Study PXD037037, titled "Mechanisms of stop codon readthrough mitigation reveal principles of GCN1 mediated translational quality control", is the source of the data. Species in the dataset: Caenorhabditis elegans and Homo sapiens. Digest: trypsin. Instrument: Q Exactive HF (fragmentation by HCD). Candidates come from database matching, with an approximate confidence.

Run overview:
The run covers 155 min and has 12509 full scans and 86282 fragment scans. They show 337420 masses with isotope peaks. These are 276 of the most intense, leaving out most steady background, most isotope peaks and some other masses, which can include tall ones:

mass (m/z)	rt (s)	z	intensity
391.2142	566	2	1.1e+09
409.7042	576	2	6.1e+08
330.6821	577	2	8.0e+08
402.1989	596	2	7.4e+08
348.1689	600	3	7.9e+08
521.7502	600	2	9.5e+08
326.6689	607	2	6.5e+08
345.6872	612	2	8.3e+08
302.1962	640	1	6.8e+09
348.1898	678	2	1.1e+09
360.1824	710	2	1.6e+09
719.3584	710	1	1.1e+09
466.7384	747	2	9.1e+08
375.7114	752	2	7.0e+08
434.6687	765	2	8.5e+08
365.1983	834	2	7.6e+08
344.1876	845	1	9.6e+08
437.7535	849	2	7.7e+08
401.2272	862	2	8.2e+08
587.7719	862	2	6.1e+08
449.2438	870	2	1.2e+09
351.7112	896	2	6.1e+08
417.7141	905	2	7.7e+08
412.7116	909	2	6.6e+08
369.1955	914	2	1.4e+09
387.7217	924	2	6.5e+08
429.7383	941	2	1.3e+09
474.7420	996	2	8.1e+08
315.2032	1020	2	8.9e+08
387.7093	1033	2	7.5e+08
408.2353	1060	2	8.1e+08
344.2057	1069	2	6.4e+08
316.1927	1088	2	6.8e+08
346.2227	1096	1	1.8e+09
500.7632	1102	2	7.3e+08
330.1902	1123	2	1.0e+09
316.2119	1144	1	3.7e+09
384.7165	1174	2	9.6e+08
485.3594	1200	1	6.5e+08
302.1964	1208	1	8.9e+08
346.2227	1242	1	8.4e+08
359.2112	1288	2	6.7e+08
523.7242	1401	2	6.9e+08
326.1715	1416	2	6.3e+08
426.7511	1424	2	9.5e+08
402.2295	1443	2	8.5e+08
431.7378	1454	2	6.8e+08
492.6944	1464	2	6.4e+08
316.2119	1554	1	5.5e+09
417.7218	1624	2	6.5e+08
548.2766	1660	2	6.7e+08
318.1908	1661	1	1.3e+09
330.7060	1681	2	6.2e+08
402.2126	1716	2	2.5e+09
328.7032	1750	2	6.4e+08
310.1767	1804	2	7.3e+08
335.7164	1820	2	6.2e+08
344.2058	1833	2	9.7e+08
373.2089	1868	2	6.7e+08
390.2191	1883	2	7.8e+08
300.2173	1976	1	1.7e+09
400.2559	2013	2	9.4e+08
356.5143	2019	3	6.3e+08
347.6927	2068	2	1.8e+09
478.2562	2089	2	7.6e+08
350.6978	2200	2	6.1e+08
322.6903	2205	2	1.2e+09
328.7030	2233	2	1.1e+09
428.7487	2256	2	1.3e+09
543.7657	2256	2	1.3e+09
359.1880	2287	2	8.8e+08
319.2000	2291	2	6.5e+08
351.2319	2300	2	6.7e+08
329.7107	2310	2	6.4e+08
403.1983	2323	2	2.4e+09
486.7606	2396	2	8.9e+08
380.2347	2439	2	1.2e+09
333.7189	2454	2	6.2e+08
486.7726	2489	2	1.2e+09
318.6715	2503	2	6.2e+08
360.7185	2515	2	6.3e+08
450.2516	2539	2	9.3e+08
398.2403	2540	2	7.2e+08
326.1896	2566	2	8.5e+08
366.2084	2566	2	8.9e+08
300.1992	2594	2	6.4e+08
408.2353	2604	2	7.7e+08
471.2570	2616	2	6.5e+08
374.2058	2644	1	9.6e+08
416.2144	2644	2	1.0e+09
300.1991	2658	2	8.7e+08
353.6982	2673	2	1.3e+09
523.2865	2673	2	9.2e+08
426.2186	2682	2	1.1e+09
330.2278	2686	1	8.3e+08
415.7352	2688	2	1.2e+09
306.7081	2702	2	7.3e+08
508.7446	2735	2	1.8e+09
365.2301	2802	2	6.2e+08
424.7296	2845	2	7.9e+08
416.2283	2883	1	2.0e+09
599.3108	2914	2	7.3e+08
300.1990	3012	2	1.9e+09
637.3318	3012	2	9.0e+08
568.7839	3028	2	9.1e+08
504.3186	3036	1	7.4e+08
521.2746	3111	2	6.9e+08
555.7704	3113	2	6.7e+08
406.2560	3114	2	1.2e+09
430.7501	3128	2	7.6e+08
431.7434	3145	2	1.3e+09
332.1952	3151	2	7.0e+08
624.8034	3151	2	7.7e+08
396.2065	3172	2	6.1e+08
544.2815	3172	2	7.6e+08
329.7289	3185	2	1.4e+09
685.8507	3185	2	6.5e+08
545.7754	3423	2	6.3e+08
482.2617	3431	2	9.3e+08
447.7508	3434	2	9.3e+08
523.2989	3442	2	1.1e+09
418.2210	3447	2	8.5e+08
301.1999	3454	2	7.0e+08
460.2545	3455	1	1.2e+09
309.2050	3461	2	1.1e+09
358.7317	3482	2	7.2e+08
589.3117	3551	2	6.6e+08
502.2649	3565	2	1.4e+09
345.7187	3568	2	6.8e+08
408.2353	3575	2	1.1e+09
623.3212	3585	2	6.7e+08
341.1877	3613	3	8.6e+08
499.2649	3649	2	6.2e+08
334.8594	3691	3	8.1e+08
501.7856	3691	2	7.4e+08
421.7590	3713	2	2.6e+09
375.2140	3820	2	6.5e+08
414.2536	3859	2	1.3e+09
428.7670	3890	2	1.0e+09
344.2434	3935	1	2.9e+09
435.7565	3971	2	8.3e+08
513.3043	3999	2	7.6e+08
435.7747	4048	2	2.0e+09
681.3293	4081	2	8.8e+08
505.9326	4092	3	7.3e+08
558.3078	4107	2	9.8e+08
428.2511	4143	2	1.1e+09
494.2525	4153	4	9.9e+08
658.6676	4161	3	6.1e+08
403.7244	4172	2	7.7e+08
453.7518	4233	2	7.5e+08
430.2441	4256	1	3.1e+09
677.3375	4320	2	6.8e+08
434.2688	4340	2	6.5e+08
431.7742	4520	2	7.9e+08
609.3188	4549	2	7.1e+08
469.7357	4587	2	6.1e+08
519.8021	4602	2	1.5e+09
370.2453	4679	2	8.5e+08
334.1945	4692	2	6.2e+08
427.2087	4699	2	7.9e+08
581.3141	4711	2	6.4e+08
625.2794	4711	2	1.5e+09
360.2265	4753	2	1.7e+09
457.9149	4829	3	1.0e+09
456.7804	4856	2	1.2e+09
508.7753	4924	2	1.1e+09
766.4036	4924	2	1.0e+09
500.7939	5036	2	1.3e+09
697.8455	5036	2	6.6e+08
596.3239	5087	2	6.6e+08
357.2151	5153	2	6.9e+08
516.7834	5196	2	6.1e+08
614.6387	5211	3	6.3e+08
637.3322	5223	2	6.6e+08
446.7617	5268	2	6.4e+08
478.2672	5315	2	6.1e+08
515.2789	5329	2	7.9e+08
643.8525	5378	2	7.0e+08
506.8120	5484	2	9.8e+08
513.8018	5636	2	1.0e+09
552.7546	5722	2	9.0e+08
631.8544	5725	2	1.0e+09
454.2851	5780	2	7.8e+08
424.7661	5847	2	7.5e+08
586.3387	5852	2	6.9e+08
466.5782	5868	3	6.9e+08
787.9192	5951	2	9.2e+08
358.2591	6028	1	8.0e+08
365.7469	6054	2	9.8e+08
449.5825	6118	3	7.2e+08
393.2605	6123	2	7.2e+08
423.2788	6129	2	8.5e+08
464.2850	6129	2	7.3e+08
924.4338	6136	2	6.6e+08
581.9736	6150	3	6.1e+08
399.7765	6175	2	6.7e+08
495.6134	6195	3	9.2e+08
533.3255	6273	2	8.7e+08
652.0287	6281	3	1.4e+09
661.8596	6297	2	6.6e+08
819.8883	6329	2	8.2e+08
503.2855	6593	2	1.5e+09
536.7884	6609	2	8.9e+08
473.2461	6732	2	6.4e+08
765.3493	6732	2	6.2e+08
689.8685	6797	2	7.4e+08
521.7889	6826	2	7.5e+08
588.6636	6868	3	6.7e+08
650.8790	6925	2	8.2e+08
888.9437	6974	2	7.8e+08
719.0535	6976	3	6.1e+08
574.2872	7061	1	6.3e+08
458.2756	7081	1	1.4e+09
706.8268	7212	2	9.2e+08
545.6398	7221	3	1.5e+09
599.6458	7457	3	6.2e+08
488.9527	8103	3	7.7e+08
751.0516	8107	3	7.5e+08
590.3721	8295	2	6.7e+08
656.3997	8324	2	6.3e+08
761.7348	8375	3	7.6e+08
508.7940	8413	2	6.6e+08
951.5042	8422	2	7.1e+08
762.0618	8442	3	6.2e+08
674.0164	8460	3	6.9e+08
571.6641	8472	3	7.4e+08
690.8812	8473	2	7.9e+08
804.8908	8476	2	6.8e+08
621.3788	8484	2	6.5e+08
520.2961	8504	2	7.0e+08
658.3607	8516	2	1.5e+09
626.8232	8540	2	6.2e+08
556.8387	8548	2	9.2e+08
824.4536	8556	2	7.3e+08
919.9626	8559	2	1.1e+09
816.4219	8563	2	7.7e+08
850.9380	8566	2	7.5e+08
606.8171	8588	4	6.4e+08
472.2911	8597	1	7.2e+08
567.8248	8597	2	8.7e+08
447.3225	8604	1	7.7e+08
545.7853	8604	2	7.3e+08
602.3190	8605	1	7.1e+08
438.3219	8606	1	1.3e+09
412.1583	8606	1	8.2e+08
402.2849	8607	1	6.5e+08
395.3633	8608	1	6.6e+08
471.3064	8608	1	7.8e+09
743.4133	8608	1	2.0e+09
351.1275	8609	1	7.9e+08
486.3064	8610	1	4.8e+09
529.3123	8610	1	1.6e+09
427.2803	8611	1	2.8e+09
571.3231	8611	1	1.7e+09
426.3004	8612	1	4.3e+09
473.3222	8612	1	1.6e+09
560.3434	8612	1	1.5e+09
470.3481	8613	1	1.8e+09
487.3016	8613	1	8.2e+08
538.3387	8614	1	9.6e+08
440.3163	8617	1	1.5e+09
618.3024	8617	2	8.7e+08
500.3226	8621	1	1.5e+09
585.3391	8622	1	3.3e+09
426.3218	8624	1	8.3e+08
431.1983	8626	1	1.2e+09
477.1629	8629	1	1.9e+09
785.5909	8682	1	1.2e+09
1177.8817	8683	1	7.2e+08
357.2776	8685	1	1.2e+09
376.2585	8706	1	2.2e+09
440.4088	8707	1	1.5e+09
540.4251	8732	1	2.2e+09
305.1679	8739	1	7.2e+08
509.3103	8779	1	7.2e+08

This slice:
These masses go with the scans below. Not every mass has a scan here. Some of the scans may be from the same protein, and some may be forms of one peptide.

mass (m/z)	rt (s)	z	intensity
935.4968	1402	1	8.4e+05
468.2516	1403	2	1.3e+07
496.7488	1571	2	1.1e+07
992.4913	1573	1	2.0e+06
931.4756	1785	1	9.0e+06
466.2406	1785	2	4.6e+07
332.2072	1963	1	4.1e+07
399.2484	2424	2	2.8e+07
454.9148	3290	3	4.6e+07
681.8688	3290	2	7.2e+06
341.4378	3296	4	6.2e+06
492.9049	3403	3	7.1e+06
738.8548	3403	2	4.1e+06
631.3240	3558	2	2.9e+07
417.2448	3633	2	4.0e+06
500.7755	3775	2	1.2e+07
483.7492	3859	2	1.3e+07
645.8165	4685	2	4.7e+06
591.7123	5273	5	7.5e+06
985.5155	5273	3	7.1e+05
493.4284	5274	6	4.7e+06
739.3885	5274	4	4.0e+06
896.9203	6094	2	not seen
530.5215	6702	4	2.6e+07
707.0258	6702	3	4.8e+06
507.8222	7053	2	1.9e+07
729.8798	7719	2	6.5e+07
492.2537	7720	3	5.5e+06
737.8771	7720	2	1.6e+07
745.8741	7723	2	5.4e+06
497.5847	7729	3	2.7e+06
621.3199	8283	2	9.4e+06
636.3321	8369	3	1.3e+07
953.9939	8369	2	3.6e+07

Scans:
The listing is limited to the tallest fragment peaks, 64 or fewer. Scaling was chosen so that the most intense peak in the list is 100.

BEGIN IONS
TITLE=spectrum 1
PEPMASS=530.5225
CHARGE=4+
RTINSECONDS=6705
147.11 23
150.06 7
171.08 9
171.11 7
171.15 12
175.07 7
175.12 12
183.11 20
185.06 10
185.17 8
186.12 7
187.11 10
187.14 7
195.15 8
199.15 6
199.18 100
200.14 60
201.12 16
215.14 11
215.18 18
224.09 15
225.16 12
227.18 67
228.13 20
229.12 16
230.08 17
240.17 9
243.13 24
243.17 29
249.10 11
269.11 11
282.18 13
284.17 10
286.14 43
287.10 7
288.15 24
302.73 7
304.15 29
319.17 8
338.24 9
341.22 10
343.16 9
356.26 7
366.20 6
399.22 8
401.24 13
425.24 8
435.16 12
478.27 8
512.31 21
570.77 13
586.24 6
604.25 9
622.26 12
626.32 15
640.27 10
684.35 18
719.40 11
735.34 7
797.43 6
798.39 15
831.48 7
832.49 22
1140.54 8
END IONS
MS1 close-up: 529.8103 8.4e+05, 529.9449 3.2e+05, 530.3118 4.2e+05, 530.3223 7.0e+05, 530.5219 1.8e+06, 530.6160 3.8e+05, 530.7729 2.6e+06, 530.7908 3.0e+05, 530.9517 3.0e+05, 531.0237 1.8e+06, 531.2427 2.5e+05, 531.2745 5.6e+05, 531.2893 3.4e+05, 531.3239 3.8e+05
Best hit: QHADSTIIIDNLTEHFHK (prob. 90%)
From: GST N-terminal domain-containing protein (faxc-1, Q9NA74)
Ion assignments: 147.11 y1; 284.17 y2; 798.39 y6; 1140.54 y9; 570.77 y9^2; 640.27 b6; 249.10 b2-17; 435.16 b4-17; 622.26 b6-18; 735.34 b7-18

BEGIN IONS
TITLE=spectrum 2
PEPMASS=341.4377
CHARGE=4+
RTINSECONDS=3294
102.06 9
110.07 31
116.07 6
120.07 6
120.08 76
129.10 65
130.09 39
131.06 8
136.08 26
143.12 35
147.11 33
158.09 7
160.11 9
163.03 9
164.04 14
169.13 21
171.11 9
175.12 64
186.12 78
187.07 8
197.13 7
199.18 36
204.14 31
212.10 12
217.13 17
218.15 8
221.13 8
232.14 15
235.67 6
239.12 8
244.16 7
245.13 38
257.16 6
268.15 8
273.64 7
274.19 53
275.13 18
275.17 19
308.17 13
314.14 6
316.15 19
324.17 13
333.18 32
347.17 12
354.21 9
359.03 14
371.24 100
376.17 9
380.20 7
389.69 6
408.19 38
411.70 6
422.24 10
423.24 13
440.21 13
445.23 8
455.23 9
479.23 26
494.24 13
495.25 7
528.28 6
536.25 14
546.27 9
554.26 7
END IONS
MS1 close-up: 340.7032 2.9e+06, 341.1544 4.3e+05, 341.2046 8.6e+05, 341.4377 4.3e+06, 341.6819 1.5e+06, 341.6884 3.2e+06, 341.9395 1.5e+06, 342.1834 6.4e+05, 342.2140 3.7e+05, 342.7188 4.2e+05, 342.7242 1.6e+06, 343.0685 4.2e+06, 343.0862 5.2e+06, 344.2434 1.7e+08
Best hit: AVHHTFEGLPVR (prob. 99%)
From: Uncharacterized protein (CELE_T09B4.5, O02155)
Ion assignments: 175.12 y1; 274.19 y2; 371.24 y3; 186.12 y3^2; 171.11 b2; 308.17 b3; 445.23 b4; 546.27 b5; 273.64 b5^2; 411.70 b7^2; 440.21 b8^2; 158.09 y1-17; 257.16 y2-17; 354.21 y3-17; 143.12 a2; 169.13 internal PV-28; 187.07 internal EG; 197.13 internal PV; 239.12 internal HT; 275.13 internal HH; 376.17 internal HHT; 102.06 Imm-E; 110.07 Imm-H; 120.08 Imm-F

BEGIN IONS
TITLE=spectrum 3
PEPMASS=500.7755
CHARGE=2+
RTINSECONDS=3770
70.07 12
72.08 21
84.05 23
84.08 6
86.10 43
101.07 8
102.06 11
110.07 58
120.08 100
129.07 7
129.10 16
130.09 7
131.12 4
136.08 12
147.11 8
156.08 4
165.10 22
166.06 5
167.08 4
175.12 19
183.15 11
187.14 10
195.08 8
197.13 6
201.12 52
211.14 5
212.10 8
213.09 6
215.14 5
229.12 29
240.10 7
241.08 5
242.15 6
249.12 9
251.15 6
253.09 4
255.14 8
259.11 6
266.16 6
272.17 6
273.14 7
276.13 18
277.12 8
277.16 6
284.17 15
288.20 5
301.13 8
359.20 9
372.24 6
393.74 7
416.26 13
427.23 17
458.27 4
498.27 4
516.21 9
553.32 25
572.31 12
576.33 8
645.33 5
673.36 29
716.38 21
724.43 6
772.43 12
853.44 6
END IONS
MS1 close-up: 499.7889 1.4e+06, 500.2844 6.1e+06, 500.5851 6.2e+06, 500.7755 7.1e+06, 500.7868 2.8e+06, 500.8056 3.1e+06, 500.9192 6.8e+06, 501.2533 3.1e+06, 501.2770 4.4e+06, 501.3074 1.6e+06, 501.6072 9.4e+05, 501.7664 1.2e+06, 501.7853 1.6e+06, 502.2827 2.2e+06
Best hit: DLVTNVSPR (prob. 95%)
From: Dihydropyrimidine dehydrogenase [NADP(+)] (dpyd-1, Q18164) (or a close relative)
Ion assignments: 175.12 y1; 272.17 y2; 359.20 y3; 458.27 y4; 572.31 y5; 673.36 y6; 772.43 y7; 229.12 b2; 255.14 y2-17; 201.12 a2; 70.07 Imm-P; 72.08 Imm-V; 86.10 Imm-L/I
Probable second peptide in the scan: QEFEIHYHQIR [z=3] - 288.20 y2; 416.26 y3; 553.32 y4; 716.38 y5; 853.44 y6

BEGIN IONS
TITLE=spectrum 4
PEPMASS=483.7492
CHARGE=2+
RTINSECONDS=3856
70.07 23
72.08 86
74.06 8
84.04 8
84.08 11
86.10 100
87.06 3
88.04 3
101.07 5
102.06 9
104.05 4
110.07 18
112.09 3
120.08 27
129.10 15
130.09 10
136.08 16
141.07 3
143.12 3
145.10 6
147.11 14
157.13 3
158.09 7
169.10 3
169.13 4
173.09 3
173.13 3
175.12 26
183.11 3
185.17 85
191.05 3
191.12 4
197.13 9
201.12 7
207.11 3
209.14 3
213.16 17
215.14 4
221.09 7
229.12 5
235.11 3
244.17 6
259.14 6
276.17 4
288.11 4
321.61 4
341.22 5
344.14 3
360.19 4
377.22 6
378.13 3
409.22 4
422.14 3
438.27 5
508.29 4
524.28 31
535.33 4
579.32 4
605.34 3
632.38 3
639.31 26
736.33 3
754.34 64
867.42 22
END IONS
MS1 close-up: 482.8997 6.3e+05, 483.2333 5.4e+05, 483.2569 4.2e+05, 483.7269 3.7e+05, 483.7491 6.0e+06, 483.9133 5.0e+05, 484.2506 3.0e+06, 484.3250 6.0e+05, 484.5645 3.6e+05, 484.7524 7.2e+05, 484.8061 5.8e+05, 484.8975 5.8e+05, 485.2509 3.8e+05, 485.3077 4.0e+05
Best hit: VLDDFTTR (prob. 99%)
From: YKT6 (Yeast v-SNARE) homolog (ykt-6, Q9TXZ9)
Ion assignments: 175.12 y1; 276.17 y2; 377.22 y3; 524.28 y4; 639.31 y5; 754.34 y6; 867.42 y7; 213.16 b2; 158.09 y1-17; 259.14 y2-17; 360.19 y3-17; 736.33 y6-18; 185.17 a2; 201.12 internal LD-28; 229.12 internal LD; 344.14 internal LDD; 378.13 internal DDF; 72.08 Imm-V; 74.06 Imm-T; 86.10 Imm-L/I; 88.04 Imm-D; 112.09 Imm-R-17; 120.08 Imm-F

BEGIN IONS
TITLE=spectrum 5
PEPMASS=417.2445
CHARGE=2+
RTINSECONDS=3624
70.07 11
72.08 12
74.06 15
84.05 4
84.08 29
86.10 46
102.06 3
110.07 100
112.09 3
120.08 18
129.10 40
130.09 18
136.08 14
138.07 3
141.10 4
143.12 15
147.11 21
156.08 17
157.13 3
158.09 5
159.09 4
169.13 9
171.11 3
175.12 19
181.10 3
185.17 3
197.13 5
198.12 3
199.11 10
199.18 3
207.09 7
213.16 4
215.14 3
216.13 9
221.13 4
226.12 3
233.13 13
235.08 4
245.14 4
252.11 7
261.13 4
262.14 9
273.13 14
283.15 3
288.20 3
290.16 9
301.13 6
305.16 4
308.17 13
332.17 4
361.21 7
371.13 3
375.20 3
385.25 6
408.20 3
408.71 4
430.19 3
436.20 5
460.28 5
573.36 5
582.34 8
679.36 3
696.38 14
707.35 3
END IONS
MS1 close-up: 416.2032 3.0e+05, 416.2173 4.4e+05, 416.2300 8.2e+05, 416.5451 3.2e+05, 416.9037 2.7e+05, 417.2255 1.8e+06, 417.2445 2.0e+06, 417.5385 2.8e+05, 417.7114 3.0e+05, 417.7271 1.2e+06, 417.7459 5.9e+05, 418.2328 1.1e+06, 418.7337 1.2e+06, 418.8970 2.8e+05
Best hit: M(+15.99)LLVVDK (prob. 99%)
From: Zwei Ig domain protein zig-1 (zig-1, G5EGI7)
Ion assignments: 147.11 y1; 262.14 y2; 361.21 y3; 460.28 y4; 573.36 y5; 261.13 b2; 129.10 y1-18; 130.09 y1-17; 197.13 b2-64; 233.13 a2; 385.25 precursor-64^2; 72.08 Imm-V; 84.08 Imm-K-17; 86.10 Imm-L/I

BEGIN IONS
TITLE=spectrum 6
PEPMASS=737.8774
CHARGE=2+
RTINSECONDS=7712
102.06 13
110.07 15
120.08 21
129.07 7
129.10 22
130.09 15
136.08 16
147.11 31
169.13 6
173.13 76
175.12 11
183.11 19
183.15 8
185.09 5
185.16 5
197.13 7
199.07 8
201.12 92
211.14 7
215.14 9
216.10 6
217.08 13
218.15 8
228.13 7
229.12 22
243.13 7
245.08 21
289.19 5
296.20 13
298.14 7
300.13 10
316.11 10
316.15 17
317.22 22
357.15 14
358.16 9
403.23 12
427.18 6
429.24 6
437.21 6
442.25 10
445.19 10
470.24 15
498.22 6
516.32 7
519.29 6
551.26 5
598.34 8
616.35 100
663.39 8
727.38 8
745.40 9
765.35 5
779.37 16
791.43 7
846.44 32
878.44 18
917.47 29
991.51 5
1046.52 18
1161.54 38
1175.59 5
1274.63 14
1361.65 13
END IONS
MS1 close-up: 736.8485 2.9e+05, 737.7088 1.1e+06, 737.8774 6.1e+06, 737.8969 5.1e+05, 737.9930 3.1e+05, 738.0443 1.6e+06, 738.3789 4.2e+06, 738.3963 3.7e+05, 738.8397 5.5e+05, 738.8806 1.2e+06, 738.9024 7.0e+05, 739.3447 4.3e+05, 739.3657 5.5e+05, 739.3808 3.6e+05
Best hit: ISLDEATEPW(+15.99)GIK (prob. 85%)
From: Stomatin-1 (sto-1, Q19200)
Ion assignments: 147.11 y1; 317.22 y3; 519.29 y4; 616.35 y5; 745.40 y6; 846.44 y7; 917.47 y8; 1046.52 y9; 1161.54 y10; 1274.63 y11; 1361.65 y12; 201.12 b2; 429.24 b4; 129.10 y1-18; 130.09 y1-17; 727.38 y6-18; 183.11 b2-18; 296.20 b3-18; 173.13 a2; 217.08 internal DE-28; 229.12 internal LD; 245.08 internal DE; 298.14 internal SLD-18; 316.11 internal DEA; 316.15 internal SLD; 357.15 internal PW(+15.99)G; 358.16 internal LDE; 445.19 internal SLDE; 470.24 internal PW(+15.99)GI; 102.06 Imm-E

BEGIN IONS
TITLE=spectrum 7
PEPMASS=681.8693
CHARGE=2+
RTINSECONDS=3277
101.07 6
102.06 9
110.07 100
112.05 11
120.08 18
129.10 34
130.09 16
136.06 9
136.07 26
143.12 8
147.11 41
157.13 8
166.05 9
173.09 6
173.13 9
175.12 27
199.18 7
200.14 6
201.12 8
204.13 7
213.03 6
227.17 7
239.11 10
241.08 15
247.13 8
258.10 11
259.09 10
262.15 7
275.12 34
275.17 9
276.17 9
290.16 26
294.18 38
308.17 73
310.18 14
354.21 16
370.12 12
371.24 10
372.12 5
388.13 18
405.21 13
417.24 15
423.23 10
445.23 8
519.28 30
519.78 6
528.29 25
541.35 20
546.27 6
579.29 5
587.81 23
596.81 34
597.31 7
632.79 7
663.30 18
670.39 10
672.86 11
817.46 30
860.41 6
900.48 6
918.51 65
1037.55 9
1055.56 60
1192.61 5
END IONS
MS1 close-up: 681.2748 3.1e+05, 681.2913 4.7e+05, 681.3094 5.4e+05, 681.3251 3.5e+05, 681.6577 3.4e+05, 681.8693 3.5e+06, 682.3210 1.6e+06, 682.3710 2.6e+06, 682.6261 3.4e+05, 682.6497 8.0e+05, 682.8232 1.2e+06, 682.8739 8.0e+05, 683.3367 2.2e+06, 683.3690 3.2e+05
Same neutral mass as scan 2, at another charge and at about the same time. Recurring here: that scan's b3, b4, y1 and y3.
Best hit: AVHHTFEGLPVR (prob. 99%)
From: Uncharacterized protein (CELE_T09B4.5, O02155)
Ion assignments: 175.12 y1; 371.24 y3; 541.35 y5; 670.39 y6; 817.46 y7; 918.51 y8; 1055.56 y9; 528.29 y9^2; 596.81 y10^2; 308.17 b3; 445.23 b4; 354.21 y3-17; 1037.55 y9-18; 519.28 y9-18^2; 519.78 y9-17^2; 587.81 y10-18^2; 290.16 b3-18; 143.12 a2; 417.24 a4; 672.86 precursor-18^2; 239.11 internal HT; 247.13 internal HH-28; 275.12 internal HH; 102.06 Imm-E; 110.07 Imm-H; 120.08 Imm-F

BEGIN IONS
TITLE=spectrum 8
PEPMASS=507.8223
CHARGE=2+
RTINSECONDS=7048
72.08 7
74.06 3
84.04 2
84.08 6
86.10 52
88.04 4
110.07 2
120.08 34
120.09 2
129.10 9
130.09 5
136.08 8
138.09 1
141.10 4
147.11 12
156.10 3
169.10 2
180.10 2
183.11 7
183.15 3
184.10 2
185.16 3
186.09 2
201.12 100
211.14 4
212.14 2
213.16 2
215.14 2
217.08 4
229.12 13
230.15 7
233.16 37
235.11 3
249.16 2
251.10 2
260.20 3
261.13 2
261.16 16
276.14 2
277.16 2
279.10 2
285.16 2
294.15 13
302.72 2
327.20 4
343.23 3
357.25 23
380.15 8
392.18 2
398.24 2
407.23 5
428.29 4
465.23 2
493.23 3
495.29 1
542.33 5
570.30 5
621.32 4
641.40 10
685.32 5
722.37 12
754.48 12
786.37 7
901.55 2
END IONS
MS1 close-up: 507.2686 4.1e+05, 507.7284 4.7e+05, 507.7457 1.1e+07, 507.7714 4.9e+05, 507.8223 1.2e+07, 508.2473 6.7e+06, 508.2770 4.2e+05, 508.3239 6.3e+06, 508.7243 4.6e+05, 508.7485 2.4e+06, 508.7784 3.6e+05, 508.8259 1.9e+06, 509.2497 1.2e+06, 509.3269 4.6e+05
Best hit: LFIVNAPLK (prob. 99%)
From: BAAT/acyl-CoA thioester hydrolase protein (C31H5.6, B3WFZ3)
Ion assignments: 147.11 y1; 260.20 y2; 357.25 y3; 428.29 y4; 542.33 y5; 641.40 y6; 754.48 y7; 901.55 y8; 261.16 b2; 129.10 y1-18; 130.09 y1-17; 233.16 a2; 141.10 internal AP-28; 169.10 internal AP; 183.15 internal PL-28; 185.16 internal IV-28; 186.09 internal NA; 211.14 internal PL; 213.16 internal IV; 285.16 internal VNA; 327.20 internal IVN; 398.24 internal IVNA; 72.08 Imm-V; 84.08 Imm-K-17; 86.10 Imm-L/I; 120.08 Imm-F

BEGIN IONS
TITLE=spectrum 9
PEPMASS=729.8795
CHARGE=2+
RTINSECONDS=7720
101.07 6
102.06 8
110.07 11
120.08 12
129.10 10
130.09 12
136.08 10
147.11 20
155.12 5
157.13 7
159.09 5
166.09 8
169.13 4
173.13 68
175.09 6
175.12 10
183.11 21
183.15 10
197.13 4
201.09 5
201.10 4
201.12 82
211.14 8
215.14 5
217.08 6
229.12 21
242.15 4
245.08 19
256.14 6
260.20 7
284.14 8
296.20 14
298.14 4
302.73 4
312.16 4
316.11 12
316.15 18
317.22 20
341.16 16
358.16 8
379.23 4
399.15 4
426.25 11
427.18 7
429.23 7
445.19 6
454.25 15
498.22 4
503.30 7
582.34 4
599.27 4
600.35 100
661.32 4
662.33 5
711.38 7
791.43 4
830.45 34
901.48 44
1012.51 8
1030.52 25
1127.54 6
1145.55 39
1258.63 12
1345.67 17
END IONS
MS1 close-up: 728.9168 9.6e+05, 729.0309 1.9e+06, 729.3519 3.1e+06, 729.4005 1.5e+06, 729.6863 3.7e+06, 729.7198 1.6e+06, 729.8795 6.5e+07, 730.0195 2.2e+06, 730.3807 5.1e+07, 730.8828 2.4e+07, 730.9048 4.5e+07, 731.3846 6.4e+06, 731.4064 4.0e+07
Relative to scan 6, the neutral mass is about 16.00 Da lighter. Shared peaks include that scan's b2, b4, y1 and y3. Moved by the same mass: that scan's y4 to 503.30, y5 to 600.35, y7 to 830.45, y8 to 901.48, y9 to 1030.52.
Best hit: ISLDEATEPWGIK (prob. 99%)
From: Stomatin-1 (sto-1, Q19200)
Ion assignments: 147.11 y1; 260.20 y2; 317.22 y3; 503.30 y4; 600.35 y5; 830.45 y7; 901.48 y8; 1030.52 y9; 1145.55 y10; 1258.63 y11; 1345.67 y12; 201.12 b2; 429.23 b4; 129.10 y1-18; 130.09 y1-17; 711.38 y6-18; 1012.51 y9-18; 1127.54 y10-18; 183.11 b2-18; 296.20 b3-18; 173.13 a2; 201.09 internal EA; 217.08 internal DE-28; 229.12 internal LD; 245.08 internal DE; 256.14 internal PW-28; 284.14 internal PW; 298.14 internal SLD-18; 316.11 internal DEA; 316.15 internal SLD; 341.16 internal PWG; 358.16 internal LDE; 445.19 internal SLDE; 454.25 internal PWGI; 102.06 Imm-E; 159.09 Imm-W

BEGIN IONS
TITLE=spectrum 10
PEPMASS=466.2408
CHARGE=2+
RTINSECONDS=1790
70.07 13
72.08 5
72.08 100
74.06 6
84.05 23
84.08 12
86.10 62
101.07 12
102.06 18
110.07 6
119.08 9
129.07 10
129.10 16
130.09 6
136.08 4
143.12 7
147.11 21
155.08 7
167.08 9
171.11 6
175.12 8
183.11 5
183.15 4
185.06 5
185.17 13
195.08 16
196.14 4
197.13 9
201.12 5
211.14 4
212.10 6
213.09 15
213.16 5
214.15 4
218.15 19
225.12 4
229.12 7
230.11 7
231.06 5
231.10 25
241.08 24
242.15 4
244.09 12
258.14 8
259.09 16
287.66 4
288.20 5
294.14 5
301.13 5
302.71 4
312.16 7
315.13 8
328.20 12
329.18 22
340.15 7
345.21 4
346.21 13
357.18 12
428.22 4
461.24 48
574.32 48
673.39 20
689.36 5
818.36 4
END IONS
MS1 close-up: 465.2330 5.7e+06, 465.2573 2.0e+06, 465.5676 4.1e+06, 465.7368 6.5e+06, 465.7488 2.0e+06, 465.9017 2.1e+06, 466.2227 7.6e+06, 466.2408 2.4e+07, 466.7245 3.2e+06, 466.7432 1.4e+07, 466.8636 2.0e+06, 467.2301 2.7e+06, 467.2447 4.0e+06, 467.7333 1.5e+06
Best hit: EEVLDQAK (prob. 99%)
From: GST N-terminal domain-containing protein (faxc-1, Q9NA74)
Ion assignments: 147.11 y1; 218.15 y2; 346.21 y3; 461.24 y4; 574.32 y5; 287.66 y5^2; 673.39 y6; 259.09 b2; 129.10 y1-18; 130.09 y1-17; 201.12 y2-17; 329.18 y3-17; 328.20 y6-18^2; 241.08 b2-18; 340.15 b3-18; 102.06 a1; 231.10 a2; 185.17 internal VL-28; 213.16 internal VL; 229.12 internal EV; 244.09 internal DQ; 315.13 internal DQA; 357.18 internal LDQ; 428.22 internal LDQA; 72.08 Imm-V; 84.05 Imm-E-18; 84.08 Imm-K-17; 86.10 Imm-L/I; 101.07 Imm-Q

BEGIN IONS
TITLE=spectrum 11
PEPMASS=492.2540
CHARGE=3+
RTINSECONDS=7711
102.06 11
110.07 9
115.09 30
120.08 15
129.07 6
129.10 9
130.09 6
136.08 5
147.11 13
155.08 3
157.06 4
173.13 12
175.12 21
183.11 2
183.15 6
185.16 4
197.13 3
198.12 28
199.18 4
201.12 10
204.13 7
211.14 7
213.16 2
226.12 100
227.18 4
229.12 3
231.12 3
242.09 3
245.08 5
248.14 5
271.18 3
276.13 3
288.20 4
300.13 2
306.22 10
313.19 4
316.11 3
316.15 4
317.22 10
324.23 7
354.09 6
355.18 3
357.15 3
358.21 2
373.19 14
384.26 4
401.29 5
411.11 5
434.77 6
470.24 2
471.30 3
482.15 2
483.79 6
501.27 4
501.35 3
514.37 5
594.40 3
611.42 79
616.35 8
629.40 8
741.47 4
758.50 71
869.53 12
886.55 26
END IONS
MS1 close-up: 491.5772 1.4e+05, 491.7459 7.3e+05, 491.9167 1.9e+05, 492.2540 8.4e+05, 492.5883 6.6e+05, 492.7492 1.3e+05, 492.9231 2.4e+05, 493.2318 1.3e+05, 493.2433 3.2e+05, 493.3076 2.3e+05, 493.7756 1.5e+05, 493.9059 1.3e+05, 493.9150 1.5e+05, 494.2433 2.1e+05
Best hit: ISLDEATEPW(+15.99)GIK (prob. 30%); alternatively ISLDEATEP(+15.99)WGIK (prob. 10%)
Localization is not certain.
From: Stomatin-1 (sto-1, Q19200), if the peptide is right
Ion assignments (best match): 147.11 y1; 317.22 y3; 616.35 y5; 201.12 b2; 129.10 y1-18; 130.09 y1-17; 183.11 b2-18; 173.13 a2; 102.06 Imm-E

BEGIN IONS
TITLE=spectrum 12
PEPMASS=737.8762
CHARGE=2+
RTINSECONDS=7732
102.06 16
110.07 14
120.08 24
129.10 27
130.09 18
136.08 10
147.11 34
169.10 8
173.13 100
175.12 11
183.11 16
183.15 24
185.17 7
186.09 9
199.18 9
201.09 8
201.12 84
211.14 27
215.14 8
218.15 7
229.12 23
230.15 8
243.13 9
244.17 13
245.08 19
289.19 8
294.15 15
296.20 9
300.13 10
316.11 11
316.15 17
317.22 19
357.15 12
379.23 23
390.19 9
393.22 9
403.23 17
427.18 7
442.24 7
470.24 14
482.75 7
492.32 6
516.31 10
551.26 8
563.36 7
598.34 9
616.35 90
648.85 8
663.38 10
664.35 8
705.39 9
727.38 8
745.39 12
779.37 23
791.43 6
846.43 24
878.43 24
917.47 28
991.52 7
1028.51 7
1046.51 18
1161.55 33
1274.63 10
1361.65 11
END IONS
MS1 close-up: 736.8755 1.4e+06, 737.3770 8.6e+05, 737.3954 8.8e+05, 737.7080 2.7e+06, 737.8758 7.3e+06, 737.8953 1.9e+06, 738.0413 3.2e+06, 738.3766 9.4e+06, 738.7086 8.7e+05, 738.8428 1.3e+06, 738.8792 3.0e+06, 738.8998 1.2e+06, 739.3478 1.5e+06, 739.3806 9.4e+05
The same precursor as scan 6 and at about the same time. Recurring here: that scan's y5, y6, y7, y8, y9, y10, y11 and y12.
Best hit: ISLDEATEPW(+15.99)GIK (prob. 55%); alternatively ISLDEATEP(+15.99)WGIK (prob. 20%)
Localization is not certain.
From: Stomatin-1 (sto-1, Q19200), if the peptide is right
Ion assignments (best match): 147.11 y1; 317.22 y3; 616.35 y5; 745.39 y6; 846.43 y7; 917.47 y8; 1046.51 y9; 1161.55 y10; 1274.63 y11; 1361.65 y12; 201.12 b2; 129.10 y1-18; 130.09 y1-17; 727.38 y6-18; 1028.51 y9-18; 183.11 b2-18; 296.20 b3-18; 173.13 a2; 201.09 internal EA; 229.12 internal LD; 245.08 internal DE; 316.11 internal DEA; 316.15 internal SLD; 357.15 internal PW(+15.99)G; 470.24 internal PW(+15.99)GI; 102.06 Imm-E

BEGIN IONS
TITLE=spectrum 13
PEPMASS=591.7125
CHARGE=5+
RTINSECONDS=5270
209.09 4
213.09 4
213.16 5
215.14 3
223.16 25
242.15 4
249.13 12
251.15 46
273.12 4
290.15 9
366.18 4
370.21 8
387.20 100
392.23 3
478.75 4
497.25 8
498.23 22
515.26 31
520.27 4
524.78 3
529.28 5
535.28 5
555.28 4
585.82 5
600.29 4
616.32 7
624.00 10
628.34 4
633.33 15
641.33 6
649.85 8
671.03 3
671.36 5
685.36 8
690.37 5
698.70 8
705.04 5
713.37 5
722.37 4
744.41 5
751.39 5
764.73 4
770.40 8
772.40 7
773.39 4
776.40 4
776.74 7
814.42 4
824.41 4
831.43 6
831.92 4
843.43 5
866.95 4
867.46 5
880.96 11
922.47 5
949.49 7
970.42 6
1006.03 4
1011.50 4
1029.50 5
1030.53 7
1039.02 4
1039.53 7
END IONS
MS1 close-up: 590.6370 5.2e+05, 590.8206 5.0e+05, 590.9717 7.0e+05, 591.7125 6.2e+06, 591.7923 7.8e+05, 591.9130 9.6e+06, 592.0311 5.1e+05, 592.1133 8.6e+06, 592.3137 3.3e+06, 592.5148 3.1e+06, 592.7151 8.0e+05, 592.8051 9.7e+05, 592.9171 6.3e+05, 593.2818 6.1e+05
Best hit: HLHIDKPDTLQPEHVHITASGLQPDR (prob. 99%)
From: BAAT/acyl-CoA thioester hydrolase protein (C31H5.6, B3WFZ3)
Ion assignments: 290.15 y2; 387.20 y3; 515.26 y4; 628.34 y5; 685.36 y6; 772.40 y7; 843.43 y8; 251.15 b2; 616.32 b5; 744.41 b6; 478.75 b8^2; 529.28 b9^2; 585.82 b10^2; 649.85 b11^2; 831.43 b14^2; 880.96 b15^2; 949.49 b16^2; 633.33 b16^3; 1006.03 b17^2; 671.03 b17^3; 776.40 b21^3; 273.12 y2-17; 497.25 y4-18; 498.23 y4-17; 249.13 y4-18^2; 1039.53 b9-18; 520.27 b9-18^2; 641.33 b11-17^2; 223.16 a2; 213.09 internal PD; 215.14 internal TL; 242.15 internal LQ; 366.18 internal HID; 600.29 internal PEHVH; 713.37 internal PEHVHI; 671.36 b17^3+i; 776.74 b21^3+i

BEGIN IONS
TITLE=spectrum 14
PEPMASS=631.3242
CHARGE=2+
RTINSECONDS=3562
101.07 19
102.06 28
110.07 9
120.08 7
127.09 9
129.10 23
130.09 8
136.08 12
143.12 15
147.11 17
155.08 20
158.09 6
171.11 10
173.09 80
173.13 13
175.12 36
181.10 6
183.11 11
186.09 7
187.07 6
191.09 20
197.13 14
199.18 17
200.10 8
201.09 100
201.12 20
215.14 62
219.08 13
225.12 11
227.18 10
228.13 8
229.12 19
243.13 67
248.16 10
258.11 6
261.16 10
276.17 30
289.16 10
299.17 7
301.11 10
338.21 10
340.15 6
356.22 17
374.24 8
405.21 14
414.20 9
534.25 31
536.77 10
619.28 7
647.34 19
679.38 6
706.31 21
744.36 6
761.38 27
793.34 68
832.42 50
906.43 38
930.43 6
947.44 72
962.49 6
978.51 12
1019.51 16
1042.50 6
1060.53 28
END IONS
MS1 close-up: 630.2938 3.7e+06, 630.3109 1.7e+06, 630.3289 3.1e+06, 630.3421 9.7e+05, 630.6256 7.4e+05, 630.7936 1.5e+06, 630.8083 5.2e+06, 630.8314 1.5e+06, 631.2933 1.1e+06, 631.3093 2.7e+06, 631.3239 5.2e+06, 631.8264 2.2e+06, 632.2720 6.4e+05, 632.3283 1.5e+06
Best hit: ELLLSSSNENR (prob. 99%)
From: Golgi SNAP receptor complex member 1 (gos-28, Q95ZW1)
Ion assignments: 175.12 y1; 289.16 y2; 619.28 y5; 706.31 y6; 793.34 y7; 906.43 y8; 1019.51 y9; 243.13 b2; 356.22 b3; 158.09 y1-17; 225.12 b2-18; 338.21 b3-18; 102.06 a1; 215.14 a2
Probable second peptide in the scan: AEIDANIEETR [z=2] - 201.09 b2; 276.17 y2; 405.21 y3; 534.25 y4; 647.34 y5; 761.38 y6; 832.42 y7; 947.44 y8; 1060.53 y9

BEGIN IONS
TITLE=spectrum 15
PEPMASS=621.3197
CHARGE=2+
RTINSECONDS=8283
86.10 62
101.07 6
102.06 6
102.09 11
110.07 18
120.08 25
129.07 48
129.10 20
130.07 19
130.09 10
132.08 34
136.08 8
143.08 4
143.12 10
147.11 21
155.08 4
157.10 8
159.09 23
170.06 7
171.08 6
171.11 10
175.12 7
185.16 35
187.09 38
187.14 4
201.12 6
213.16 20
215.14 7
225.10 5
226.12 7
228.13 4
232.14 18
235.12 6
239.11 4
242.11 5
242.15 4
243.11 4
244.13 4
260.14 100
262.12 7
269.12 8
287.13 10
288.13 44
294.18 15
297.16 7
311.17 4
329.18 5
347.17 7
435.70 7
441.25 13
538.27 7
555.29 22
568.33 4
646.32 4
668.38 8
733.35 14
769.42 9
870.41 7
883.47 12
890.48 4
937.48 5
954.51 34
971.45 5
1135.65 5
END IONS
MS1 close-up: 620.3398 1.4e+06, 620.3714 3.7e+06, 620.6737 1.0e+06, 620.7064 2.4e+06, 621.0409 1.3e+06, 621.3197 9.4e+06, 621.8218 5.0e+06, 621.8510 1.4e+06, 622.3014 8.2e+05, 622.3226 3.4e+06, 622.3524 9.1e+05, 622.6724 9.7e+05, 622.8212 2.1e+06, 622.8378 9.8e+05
Best hit: TWANTINFFK (prob. 99%)
From: BAAT/acyl-CoA thioester hydrolase protein (C31H5.6, B3WFZ3)
Ion assignments: 147.11 y1; 294.18 y2; 441.25 y3; 555.29 y4; 668.38 y5; 769.42 y6; 883.47 y7; 954.51 y8; 288.13 b2; 129.10 y1-18; 130.09 y1-17; 538.27 y4-17; 937.48 y8-17; 260.14 a2; 187.14 internal TI-28; 215.14 internal TI; 228.13 internal IN; 262.12 internal NF; 269.12 internal ANT-18; 287.13 internal ANT; 311.17 internal NTI-18; 329.18 internal NTI; 86.10 Imm-L/I; 120.08 Imm-F; 159.09 Imm-W

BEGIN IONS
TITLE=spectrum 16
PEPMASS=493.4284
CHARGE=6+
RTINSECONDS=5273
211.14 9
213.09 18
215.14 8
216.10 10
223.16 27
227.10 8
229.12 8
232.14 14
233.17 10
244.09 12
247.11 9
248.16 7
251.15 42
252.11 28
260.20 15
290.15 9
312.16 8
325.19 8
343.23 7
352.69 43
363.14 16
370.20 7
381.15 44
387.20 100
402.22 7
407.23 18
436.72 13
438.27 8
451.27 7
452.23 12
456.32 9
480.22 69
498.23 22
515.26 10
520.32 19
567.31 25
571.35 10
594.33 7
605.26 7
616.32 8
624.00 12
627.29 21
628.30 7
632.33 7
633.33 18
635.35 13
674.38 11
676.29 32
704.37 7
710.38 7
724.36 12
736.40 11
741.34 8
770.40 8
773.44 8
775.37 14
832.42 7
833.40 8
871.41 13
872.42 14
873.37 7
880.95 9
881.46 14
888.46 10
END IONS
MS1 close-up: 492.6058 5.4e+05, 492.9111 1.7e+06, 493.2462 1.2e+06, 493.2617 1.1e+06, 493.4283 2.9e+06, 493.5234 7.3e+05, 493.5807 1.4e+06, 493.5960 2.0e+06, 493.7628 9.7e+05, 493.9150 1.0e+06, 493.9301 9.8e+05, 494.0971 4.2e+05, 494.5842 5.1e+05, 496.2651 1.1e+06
Best hit: HLHIDKPDTLQPEHVHITASGLQPDR selected as M+1 (prob. 60%)
From: BAAT/acyl-CoA thioester hydrolase protein (C31H5.6, B3WFZ3), if the peptide is right
Ion assignments: 290.15 y2; 387.20 y3; 515.26 y4; 251.15 b2; 616.32 b5; 880.95 b15^2; 633.33 b16^3; 498.23 y4-17; 370.20 b3-18; 223.16 a2; 216.10 internal ASG; 451.27 internal VHIT

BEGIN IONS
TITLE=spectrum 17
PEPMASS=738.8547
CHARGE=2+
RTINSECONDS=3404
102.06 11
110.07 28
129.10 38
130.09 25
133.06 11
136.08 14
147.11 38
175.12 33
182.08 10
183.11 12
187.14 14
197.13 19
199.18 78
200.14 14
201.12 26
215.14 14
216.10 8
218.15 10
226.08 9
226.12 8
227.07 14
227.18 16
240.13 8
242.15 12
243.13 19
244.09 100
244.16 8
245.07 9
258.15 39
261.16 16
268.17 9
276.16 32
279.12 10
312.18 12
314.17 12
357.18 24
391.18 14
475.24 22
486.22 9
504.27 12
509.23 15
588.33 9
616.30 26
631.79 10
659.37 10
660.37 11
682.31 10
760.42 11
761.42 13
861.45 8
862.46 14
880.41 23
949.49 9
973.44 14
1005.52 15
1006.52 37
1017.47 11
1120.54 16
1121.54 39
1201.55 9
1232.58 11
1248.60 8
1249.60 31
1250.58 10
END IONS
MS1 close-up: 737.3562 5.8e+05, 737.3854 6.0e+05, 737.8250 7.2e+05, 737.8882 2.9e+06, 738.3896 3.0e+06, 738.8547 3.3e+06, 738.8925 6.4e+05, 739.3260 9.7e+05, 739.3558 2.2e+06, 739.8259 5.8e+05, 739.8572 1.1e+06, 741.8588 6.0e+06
Best hit: LTASSHGGFDIDEK (prob. 99%)
From: Golgi SNAP receptor complex member 1 (gos-28, Q95ZW1)
Ion assignments: 147.11 y1; 276.16 y2; 391.18 y3; 504.27 y4; 880.41 y8; 1017.47 y9; 509.23 y9^2; 631.79 y12^2; 682.31 y13^2; 215.14 b2; 973.44 b10; 1201.55 b12; 129.10 y1-18; 130.09 y1-17; 258.15 y2-18; 197.13 b2-18; 268.17 b3-18; 187.14 a2; 102.06 Imm-E; 110.07 Imm-H
Probable second peptide in the scan: LIQDGSTTAIYHR [z=2] - 175.12 y1; 227.18 b2; 475.24 y3; 588.33 y4; 659.37 y5; 760.42 y6; 861.45 y7; 1005.52 y9; 1120.54 y10; 1248.60 y11

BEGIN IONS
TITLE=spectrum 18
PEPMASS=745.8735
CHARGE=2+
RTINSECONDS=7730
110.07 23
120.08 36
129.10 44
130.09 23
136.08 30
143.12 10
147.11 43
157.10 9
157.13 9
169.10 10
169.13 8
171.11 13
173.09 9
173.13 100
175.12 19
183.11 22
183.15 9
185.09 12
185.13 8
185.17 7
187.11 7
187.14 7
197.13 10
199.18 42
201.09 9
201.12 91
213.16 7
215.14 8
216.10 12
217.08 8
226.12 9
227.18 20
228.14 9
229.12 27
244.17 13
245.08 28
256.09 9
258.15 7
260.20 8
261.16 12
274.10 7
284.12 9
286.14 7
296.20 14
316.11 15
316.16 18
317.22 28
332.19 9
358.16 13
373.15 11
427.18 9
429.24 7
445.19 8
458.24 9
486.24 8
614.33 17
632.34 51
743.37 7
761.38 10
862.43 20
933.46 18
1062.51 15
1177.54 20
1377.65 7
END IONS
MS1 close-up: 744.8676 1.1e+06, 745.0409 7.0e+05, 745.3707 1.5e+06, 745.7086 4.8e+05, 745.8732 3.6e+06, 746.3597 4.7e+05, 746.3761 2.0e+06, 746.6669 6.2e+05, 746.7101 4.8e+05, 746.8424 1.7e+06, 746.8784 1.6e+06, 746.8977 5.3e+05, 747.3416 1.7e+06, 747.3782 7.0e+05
Relative to scan 9, this peptide measures about 31.99 Da heavier. Recurring here: that scan's b2, b4, y1, y2 and y3. Moved by the same mass: that scan's y5 to 632.34, y7 to 862.43, y8 to 933.46, y9 to 1062.51, y10 to 1177.54.
Best hit: ISLDEATEPW(+31.99)GIK (prob. 90%)
From: Stomatin-1 (sto-1, Q19200)
Ion assignments: 147.11 y1; 260.20 y2; 317.22 y3; 632.34 y5; 761.38 y6; 862.43 y7; 933.46 y8; 1062.51 y9; 1177.54 y10; 1377.65 y12; 201.12 b2; 429.24 b4; 129.10 y1-18; 130.09 y1-17; 743.37 y6-18; 458.24 y8-18^2; 183.11 b2-18; 296.20 b3-18; 173.13 a2; 143.12 internal GI-28; 171.11 internal GI; 173.09 internal AT; 201.09 internal EA; 217.08 internal DE-28; 229.12 internal LD; 245.08 internal DE; 358.16 internal LDE; 373.15 internal PW(+31.99)G; 445.19 internal SLDE; 486.24 internal PW(+31.99)GI

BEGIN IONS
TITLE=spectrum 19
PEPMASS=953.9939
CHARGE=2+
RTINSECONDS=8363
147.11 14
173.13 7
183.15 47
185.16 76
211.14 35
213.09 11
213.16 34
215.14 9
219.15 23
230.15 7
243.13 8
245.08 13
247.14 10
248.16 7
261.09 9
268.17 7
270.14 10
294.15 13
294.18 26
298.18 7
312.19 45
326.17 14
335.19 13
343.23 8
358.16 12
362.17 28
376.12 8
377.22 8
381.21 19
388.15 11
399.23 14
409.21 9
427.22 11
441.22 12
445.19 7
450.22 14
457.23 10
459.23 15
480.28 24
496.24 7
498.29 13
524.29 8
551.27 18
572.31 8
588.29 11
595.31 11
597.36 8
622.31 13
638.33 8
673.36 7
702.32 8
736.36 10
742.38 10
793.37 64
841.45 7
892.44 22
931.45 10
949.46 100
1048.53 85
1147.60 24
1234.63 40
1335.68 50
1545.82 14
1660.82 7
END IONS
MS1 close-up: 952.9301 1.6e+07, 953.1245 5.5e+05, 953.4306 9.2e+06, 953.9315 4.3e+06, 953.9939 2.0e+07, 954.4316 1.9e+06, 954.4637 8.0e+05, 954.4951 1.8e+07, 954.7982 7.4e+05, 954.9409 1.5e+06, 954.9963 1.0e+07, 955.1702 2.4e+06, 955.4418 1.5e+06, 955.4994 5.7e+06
Best hit: VFDPITSVVGVGNATDSTK (prob. 99%)
From: Stomatin-1 (sto-1, Q19200)
Ion assignments: 147.11 y1; 248.16 y2; 335.19 y3; 450.22 y4; 551.27 y5; 622.31 y6; 736.36 y7; 793.37 y8; 892.44 y9; 949.46 y10; 1048.53 y11; 1147.60 y12; 1234.63 y13; 1335.68 y14; 1545.82 y16; 1660.82 y17; 247.14 b2; 362.17 b3; 459.23 b4; 572.31 b5; 673.36 b6; 230.15 y2-18; 931.45 y10-18; 441.22 b4-18; 742.38 b7-18; 841.45 b8-18; 219.15 a2; 183.15 internal PI-28; 211.14 internal PI; 213.09 internal DP; 215.14 internal IT; 294.18 internal PIT-18; 312.19 internal PIT; 326.17 internal DPI; 399.23 internal PITS; 427.22 internal DPIT; 597.36 internal PITSVV

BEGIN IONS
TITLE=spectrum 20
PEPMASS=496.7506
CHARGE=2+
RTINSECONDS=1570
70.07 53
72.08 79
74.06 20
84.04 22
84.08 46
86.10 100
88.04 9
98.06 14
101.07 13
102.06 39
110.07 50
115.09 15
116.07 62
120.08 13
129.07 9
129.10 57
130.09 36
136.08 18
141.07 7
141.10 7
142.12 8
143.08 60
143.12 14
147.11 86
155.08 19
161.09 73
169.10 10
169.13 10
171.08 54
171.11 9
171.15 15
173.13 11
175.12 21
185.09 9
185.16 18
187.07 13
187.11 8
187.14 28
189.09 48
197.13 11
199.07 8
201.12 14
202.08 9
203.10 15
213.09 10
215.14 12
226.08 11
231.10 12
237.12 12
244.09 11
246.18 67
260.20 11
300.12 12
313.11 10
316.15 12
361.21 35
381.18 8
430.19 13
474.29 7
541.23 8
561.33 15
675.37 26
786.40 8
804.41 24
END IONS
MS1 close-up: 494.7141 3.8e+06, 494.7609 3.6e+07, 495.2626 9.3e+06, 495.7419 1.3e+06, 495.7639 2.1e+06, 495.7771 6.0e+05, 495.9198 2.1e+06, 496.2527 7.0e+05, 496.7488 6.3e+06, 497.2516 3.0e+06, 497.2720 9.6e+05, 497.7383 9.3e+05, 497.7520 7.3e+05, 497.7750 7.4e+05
Best hit: STENSIDVK (prob. 99%)
From: Golgi SNAP receptor complex member 1 (gos-28, Q95ZW1)
Ion assignments: 147.11 y1; 246.18 y2; 361.21 y3; 474.29 y4; 561.33 y5; 675.37 y6; 804.41 y7; 189.09 b2; 129.10 y1-18; 130.09 y1-17; 786.40 y7-18; 171.08 b2-18; 300.12 b3-18; 161.09 a2; 173.13 internal SI-28; 201.12 internal SI; 202.08 internal NS; 203.10 internal TE-28; 213.09 internal TE-18; 226.08 internal EN-18; 231.10 internal TE; 244.09 internal EN; 316.15 internal SID; 430.19 internal NSID; 72.08 Imm-V; 74.06 Imm-T; 84.04 Imm-E-18; 84.08 Imm-K-17; 86.10 Imm-L/I; 88.04 Imm-D; 102.06 Imm-E

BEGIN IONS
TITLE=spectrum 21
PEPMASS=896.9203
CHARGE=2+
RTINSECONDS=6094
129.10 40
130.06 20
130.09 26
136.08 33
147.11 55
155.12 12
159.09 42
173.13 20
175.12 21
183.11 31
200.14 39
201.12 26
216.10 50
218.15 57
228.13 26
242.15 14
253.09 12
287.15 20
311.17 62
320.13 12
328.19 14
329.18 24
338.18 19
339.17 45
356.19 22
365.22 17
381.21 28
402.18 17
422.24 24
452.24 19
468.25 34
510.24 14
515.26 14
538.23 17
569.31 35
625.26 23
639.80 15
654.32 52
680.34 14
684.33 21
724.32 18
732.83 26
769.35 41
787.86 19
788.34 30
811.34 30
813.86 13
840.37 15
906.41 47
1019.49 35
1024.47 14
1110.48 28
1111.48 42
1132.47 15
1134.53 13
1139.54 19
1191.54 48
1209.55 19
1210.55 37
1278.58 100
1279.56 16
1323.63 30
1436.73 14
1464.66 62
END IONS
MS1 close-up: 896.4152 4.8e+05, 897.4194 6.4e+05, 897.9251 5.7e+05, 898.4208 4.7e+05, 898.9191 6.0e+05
Best hit: ISQWSGDLHDWSYAK (prob. 99%)
From: Uncharacterized protein (CELE_T09B4.5, O02155)
Ion assignments: 147.11 y1; 218.15 y2; 381.21 y3; 468.25 y4; 654.32 y5; 769.35 y6; 906.41 y7; 1019.49 y8; 1134.53 y9; 1191.54 y10; 1278.58 y11; 639.80 y11^2; 1464.66 y12; 732.83 y12^2; 840.37 y14^2; 201.12 b2; 329.18 b3; 515.26 b4; 788.34 b13^2; 129.10 y1-18; 130.09 y1-17; 200.14 y2-18; 724.32 y12-17^2; 787.86 y13-18^2; 183.11 b2-18; 311.17 b3-18; 173.13 a2; 216.10 internal SQ; 253.09 internal HD; 402.18 internal SQW; 136.08 Imm-Y; 159.09 Imm-W

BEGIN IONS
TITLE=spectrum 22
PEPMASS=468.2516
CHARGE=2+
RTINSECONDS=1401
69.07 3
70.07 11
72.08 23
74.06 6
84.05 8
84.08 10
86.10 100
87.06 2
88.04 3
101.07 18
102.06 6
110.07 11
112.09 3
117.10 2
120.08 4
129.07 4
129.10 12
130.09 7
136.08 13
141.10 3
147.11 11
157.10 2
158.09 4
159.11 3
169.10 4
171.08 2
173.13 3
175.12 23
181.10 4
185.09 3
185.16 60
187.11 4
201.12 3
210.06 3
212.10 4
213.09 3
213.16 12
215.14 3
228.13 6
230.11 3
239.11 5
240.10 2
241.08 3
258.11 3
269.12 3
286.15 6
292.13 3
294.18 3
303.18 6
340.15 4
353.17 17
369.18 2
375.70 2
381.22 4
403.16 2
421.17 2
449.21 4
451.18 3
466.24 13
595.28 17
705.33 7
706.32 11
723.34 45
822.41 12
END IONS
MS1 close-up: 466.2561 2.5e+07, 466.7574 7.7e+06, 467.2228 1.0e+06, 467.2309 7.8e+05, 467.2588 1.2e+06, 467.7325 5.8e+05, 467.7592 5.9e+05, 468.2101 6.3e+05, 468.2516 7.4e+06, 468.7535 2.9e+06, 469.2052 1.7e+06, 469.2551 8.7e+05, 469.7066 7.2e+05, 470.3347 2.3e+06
Best hit: IVQEYQR (prob. 99%)
From: Stomatin-1 (sto-1, Q19200)
Ion assignments: 175.12 y1; 303.18 y2; 466.24 y3; 595.28 y4; 723.34 y5; 822.41 y6; 213.16 b2; 158.09 y1-17; 286.15 y2-17; 449.21 y3-17; 705.33 y5-18; 706.32 y5-17; 353.17 y5-18^2; 185.16 a2; 228.13 internal VQ; 230.11 internal QE-28; 240.10 internal QE-18; 258.11 internal QE; 292.13 internal YQ; 403.16 internal QEY-18; 421.17 internal QEY; 72.08 Imm-V; 84.05 Imm-E-18; 86.10 Imm-L/I; 101.07 Imm-Q; 102.06 Imm-E; 112.09 Imm-R-17; 136.08 Imm-Y

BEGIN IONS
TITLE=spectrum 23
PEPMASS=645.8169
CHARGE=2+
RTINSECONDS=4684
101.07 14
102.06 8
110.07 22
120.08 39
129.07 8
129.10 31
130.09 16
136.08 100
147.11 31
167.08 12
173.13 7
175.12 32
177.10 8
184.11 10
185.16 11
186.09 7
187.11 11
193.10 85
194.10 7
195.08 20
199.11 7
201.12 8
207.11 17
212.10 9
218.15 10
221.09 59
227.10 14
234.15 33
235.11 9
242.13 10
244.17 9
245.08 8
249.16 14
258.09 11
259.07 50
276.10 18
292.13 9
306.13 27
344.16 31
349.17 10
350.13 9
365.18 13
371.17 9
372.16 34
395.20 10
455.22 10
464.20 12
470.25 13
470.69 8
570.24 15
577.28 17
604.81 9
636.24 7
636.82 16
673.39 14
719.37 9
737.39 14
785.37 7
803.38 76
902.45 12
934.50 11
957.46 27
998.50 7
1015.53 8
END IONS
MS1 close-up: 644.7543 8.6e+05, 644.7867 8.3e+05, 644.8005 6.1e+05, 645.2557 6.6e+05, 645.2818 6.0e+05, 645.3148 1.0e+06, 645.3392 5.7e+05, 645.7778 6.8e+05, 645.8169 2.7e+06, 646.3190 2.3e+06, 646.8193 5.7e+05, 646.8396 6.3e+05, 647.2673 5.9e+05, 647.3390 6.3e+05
Best hit: QM(+15.99)IVPELDDSK (prob. 99%)
From: BAAT/acyl-CoA thioester hydrolase protein (C31H5.6, B3WFZ3)
Ion assignments: 147.11 y1; 234.15 y2; 349.17 y3; 464.20 y4; 577.28 y5; 803.38 y7; 902.45 y8; 1015.53 y9; 276.10 b2; 129.10 y1-18; 130.09 y1-17; 785.37 y7-18; 998.50 y9-17; 212.10 b2-64; 258.09 b2-18; 259.07 b2-17; 371.17 b3-18; 372.16 b3-17; 470.25 b4-18; 101.07 a1; 455.22 internal PELD; 570.24 internal PELDD; 102.06 Imm-E

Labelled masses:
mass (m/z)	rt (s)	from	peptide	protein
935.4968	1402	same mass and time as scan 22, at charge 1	IVQEYQR	sto-1
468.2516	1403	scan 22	IVQEYQR	sto-1
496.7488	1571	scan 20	STENSIDVK	gos-28
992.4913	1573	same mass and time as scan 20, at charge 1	STENSIDVK	gos-28
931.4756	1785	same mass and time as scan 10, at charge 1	EEVLDQAK	faxc-1
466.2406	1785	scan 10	EEVLDQAK	faxc-1
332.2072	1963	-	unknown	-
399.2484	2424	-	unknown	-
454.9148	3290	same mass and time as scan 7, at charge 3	AVHHTFEGLPVR	Uncharacterized protein (O02155)
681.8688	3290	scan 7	AVHHTFEGLPVR	Uncharacterized protein (O02155)
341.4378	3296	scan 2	AVHHTFEGLPVR	Uncharacterized protein (O02155)
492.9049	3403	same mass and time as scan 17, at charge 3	LTASSHGGFDIDEK	gos-28
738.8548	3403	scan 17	LTASSHGGFDIDEK	gos-28
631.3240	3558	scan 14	ELLLSSSNENR	gos-28
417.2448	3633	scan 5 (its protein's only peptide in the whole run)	M(+15.99)LLVVDK	zig-1 (rests on one peptide)
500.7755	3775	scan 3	DLVTNVSPR	dpyd-1 (or a close relative)
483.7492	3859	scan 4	VLDDFTTR	ykt-6
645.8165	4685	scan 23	QM(+15.99)IVPELDDSK	C31H5.6
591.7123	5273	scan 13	HLHIDKPDTLQPEHVHITASGLQPDR	C31H5.6
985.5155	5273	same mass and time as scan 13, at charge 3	HLHIDKPDTLQPEHVHITASGLQPDR	C31H5.6
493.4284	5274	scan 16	HLHIDKPDTLQPEHVHITASGLQPDR selected as M+1 (uncertain)	C31H5.6, if the peptide is right
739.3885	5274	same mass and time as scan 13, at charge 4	HLHIDKPDTLQPEHVHITASGLQPDR	C31H5.6
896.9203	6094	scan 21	ISQWSGDLHDWSYAK	Uncharacterized protein (O02155)
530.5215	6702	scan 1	QHADSTIIIDNLTEHFHK	faxc-1
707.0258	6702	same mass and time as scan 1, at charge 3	QHADSTIIIDNLTEHFHK	faxc-1
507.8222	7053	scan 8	LFIVNAPLK	C31H5.6
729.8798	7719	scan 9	ISLDEATEPWGIK	sto-1
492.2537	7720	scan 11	ISLDEATEPW(+15.99)GIK (only a guess)	sto-1, if the peptide is right
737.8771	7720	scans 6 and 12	ISLDEATEPW(+15.99)GIK	sto-1
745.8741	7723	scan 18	ISLDEATEPW(+31.99)GIK	sto-1
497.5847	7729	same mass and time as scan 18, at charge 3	ISLDEATEPW(+31.99)GIK	sto-1
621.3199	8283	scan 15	TWANTINFFK	C31H5.6
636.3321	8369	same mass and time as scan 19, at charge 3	VFDPITSVVGVGNATDSTK	sto-1
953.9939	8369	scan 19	VFDPITSVVGVGNATDSTK	sto-1

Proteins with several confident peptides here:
- Scans 1 and 10: 2 peptides of GST N-terminal domain-containing protein (faxc-1, Q9NA74). These scans cover residues 73-90 and 175-182 of its 269 residues.
- Scans 2, 7 and 21: 2 peptides of Uncharacterized protein (CELE_T09B4.5, O02155). These scans cover residues 169-180 and 297-311 of its 327 residues.
- Scans 6, 9, 18, 19 and 22: 3 peptides of Stomatin-1 (sto-1, Q19200). These scans cover residues 66-72, 135-153 and 185-197 of its 330 residues. Scans 11 and 12 may belong here too.
- Scans 8, 13, 15 and 23: 4 peptides of BAAT/acyl-CoA thioester hydrolase protein (C31H5.6, B3WFZ3). These scans cover residues 3-28, 266-276, 392-401 and 416-424 of its 432 residues. Scan 16 may belong here too.
- Scans 14, 17 and 20: 3 peptides of Golgi SNAP receptor complex member 1 (gos-28, Q95ZW1). These scans cover residues 14-22, 29-42 and 122-132 of its 234 residues.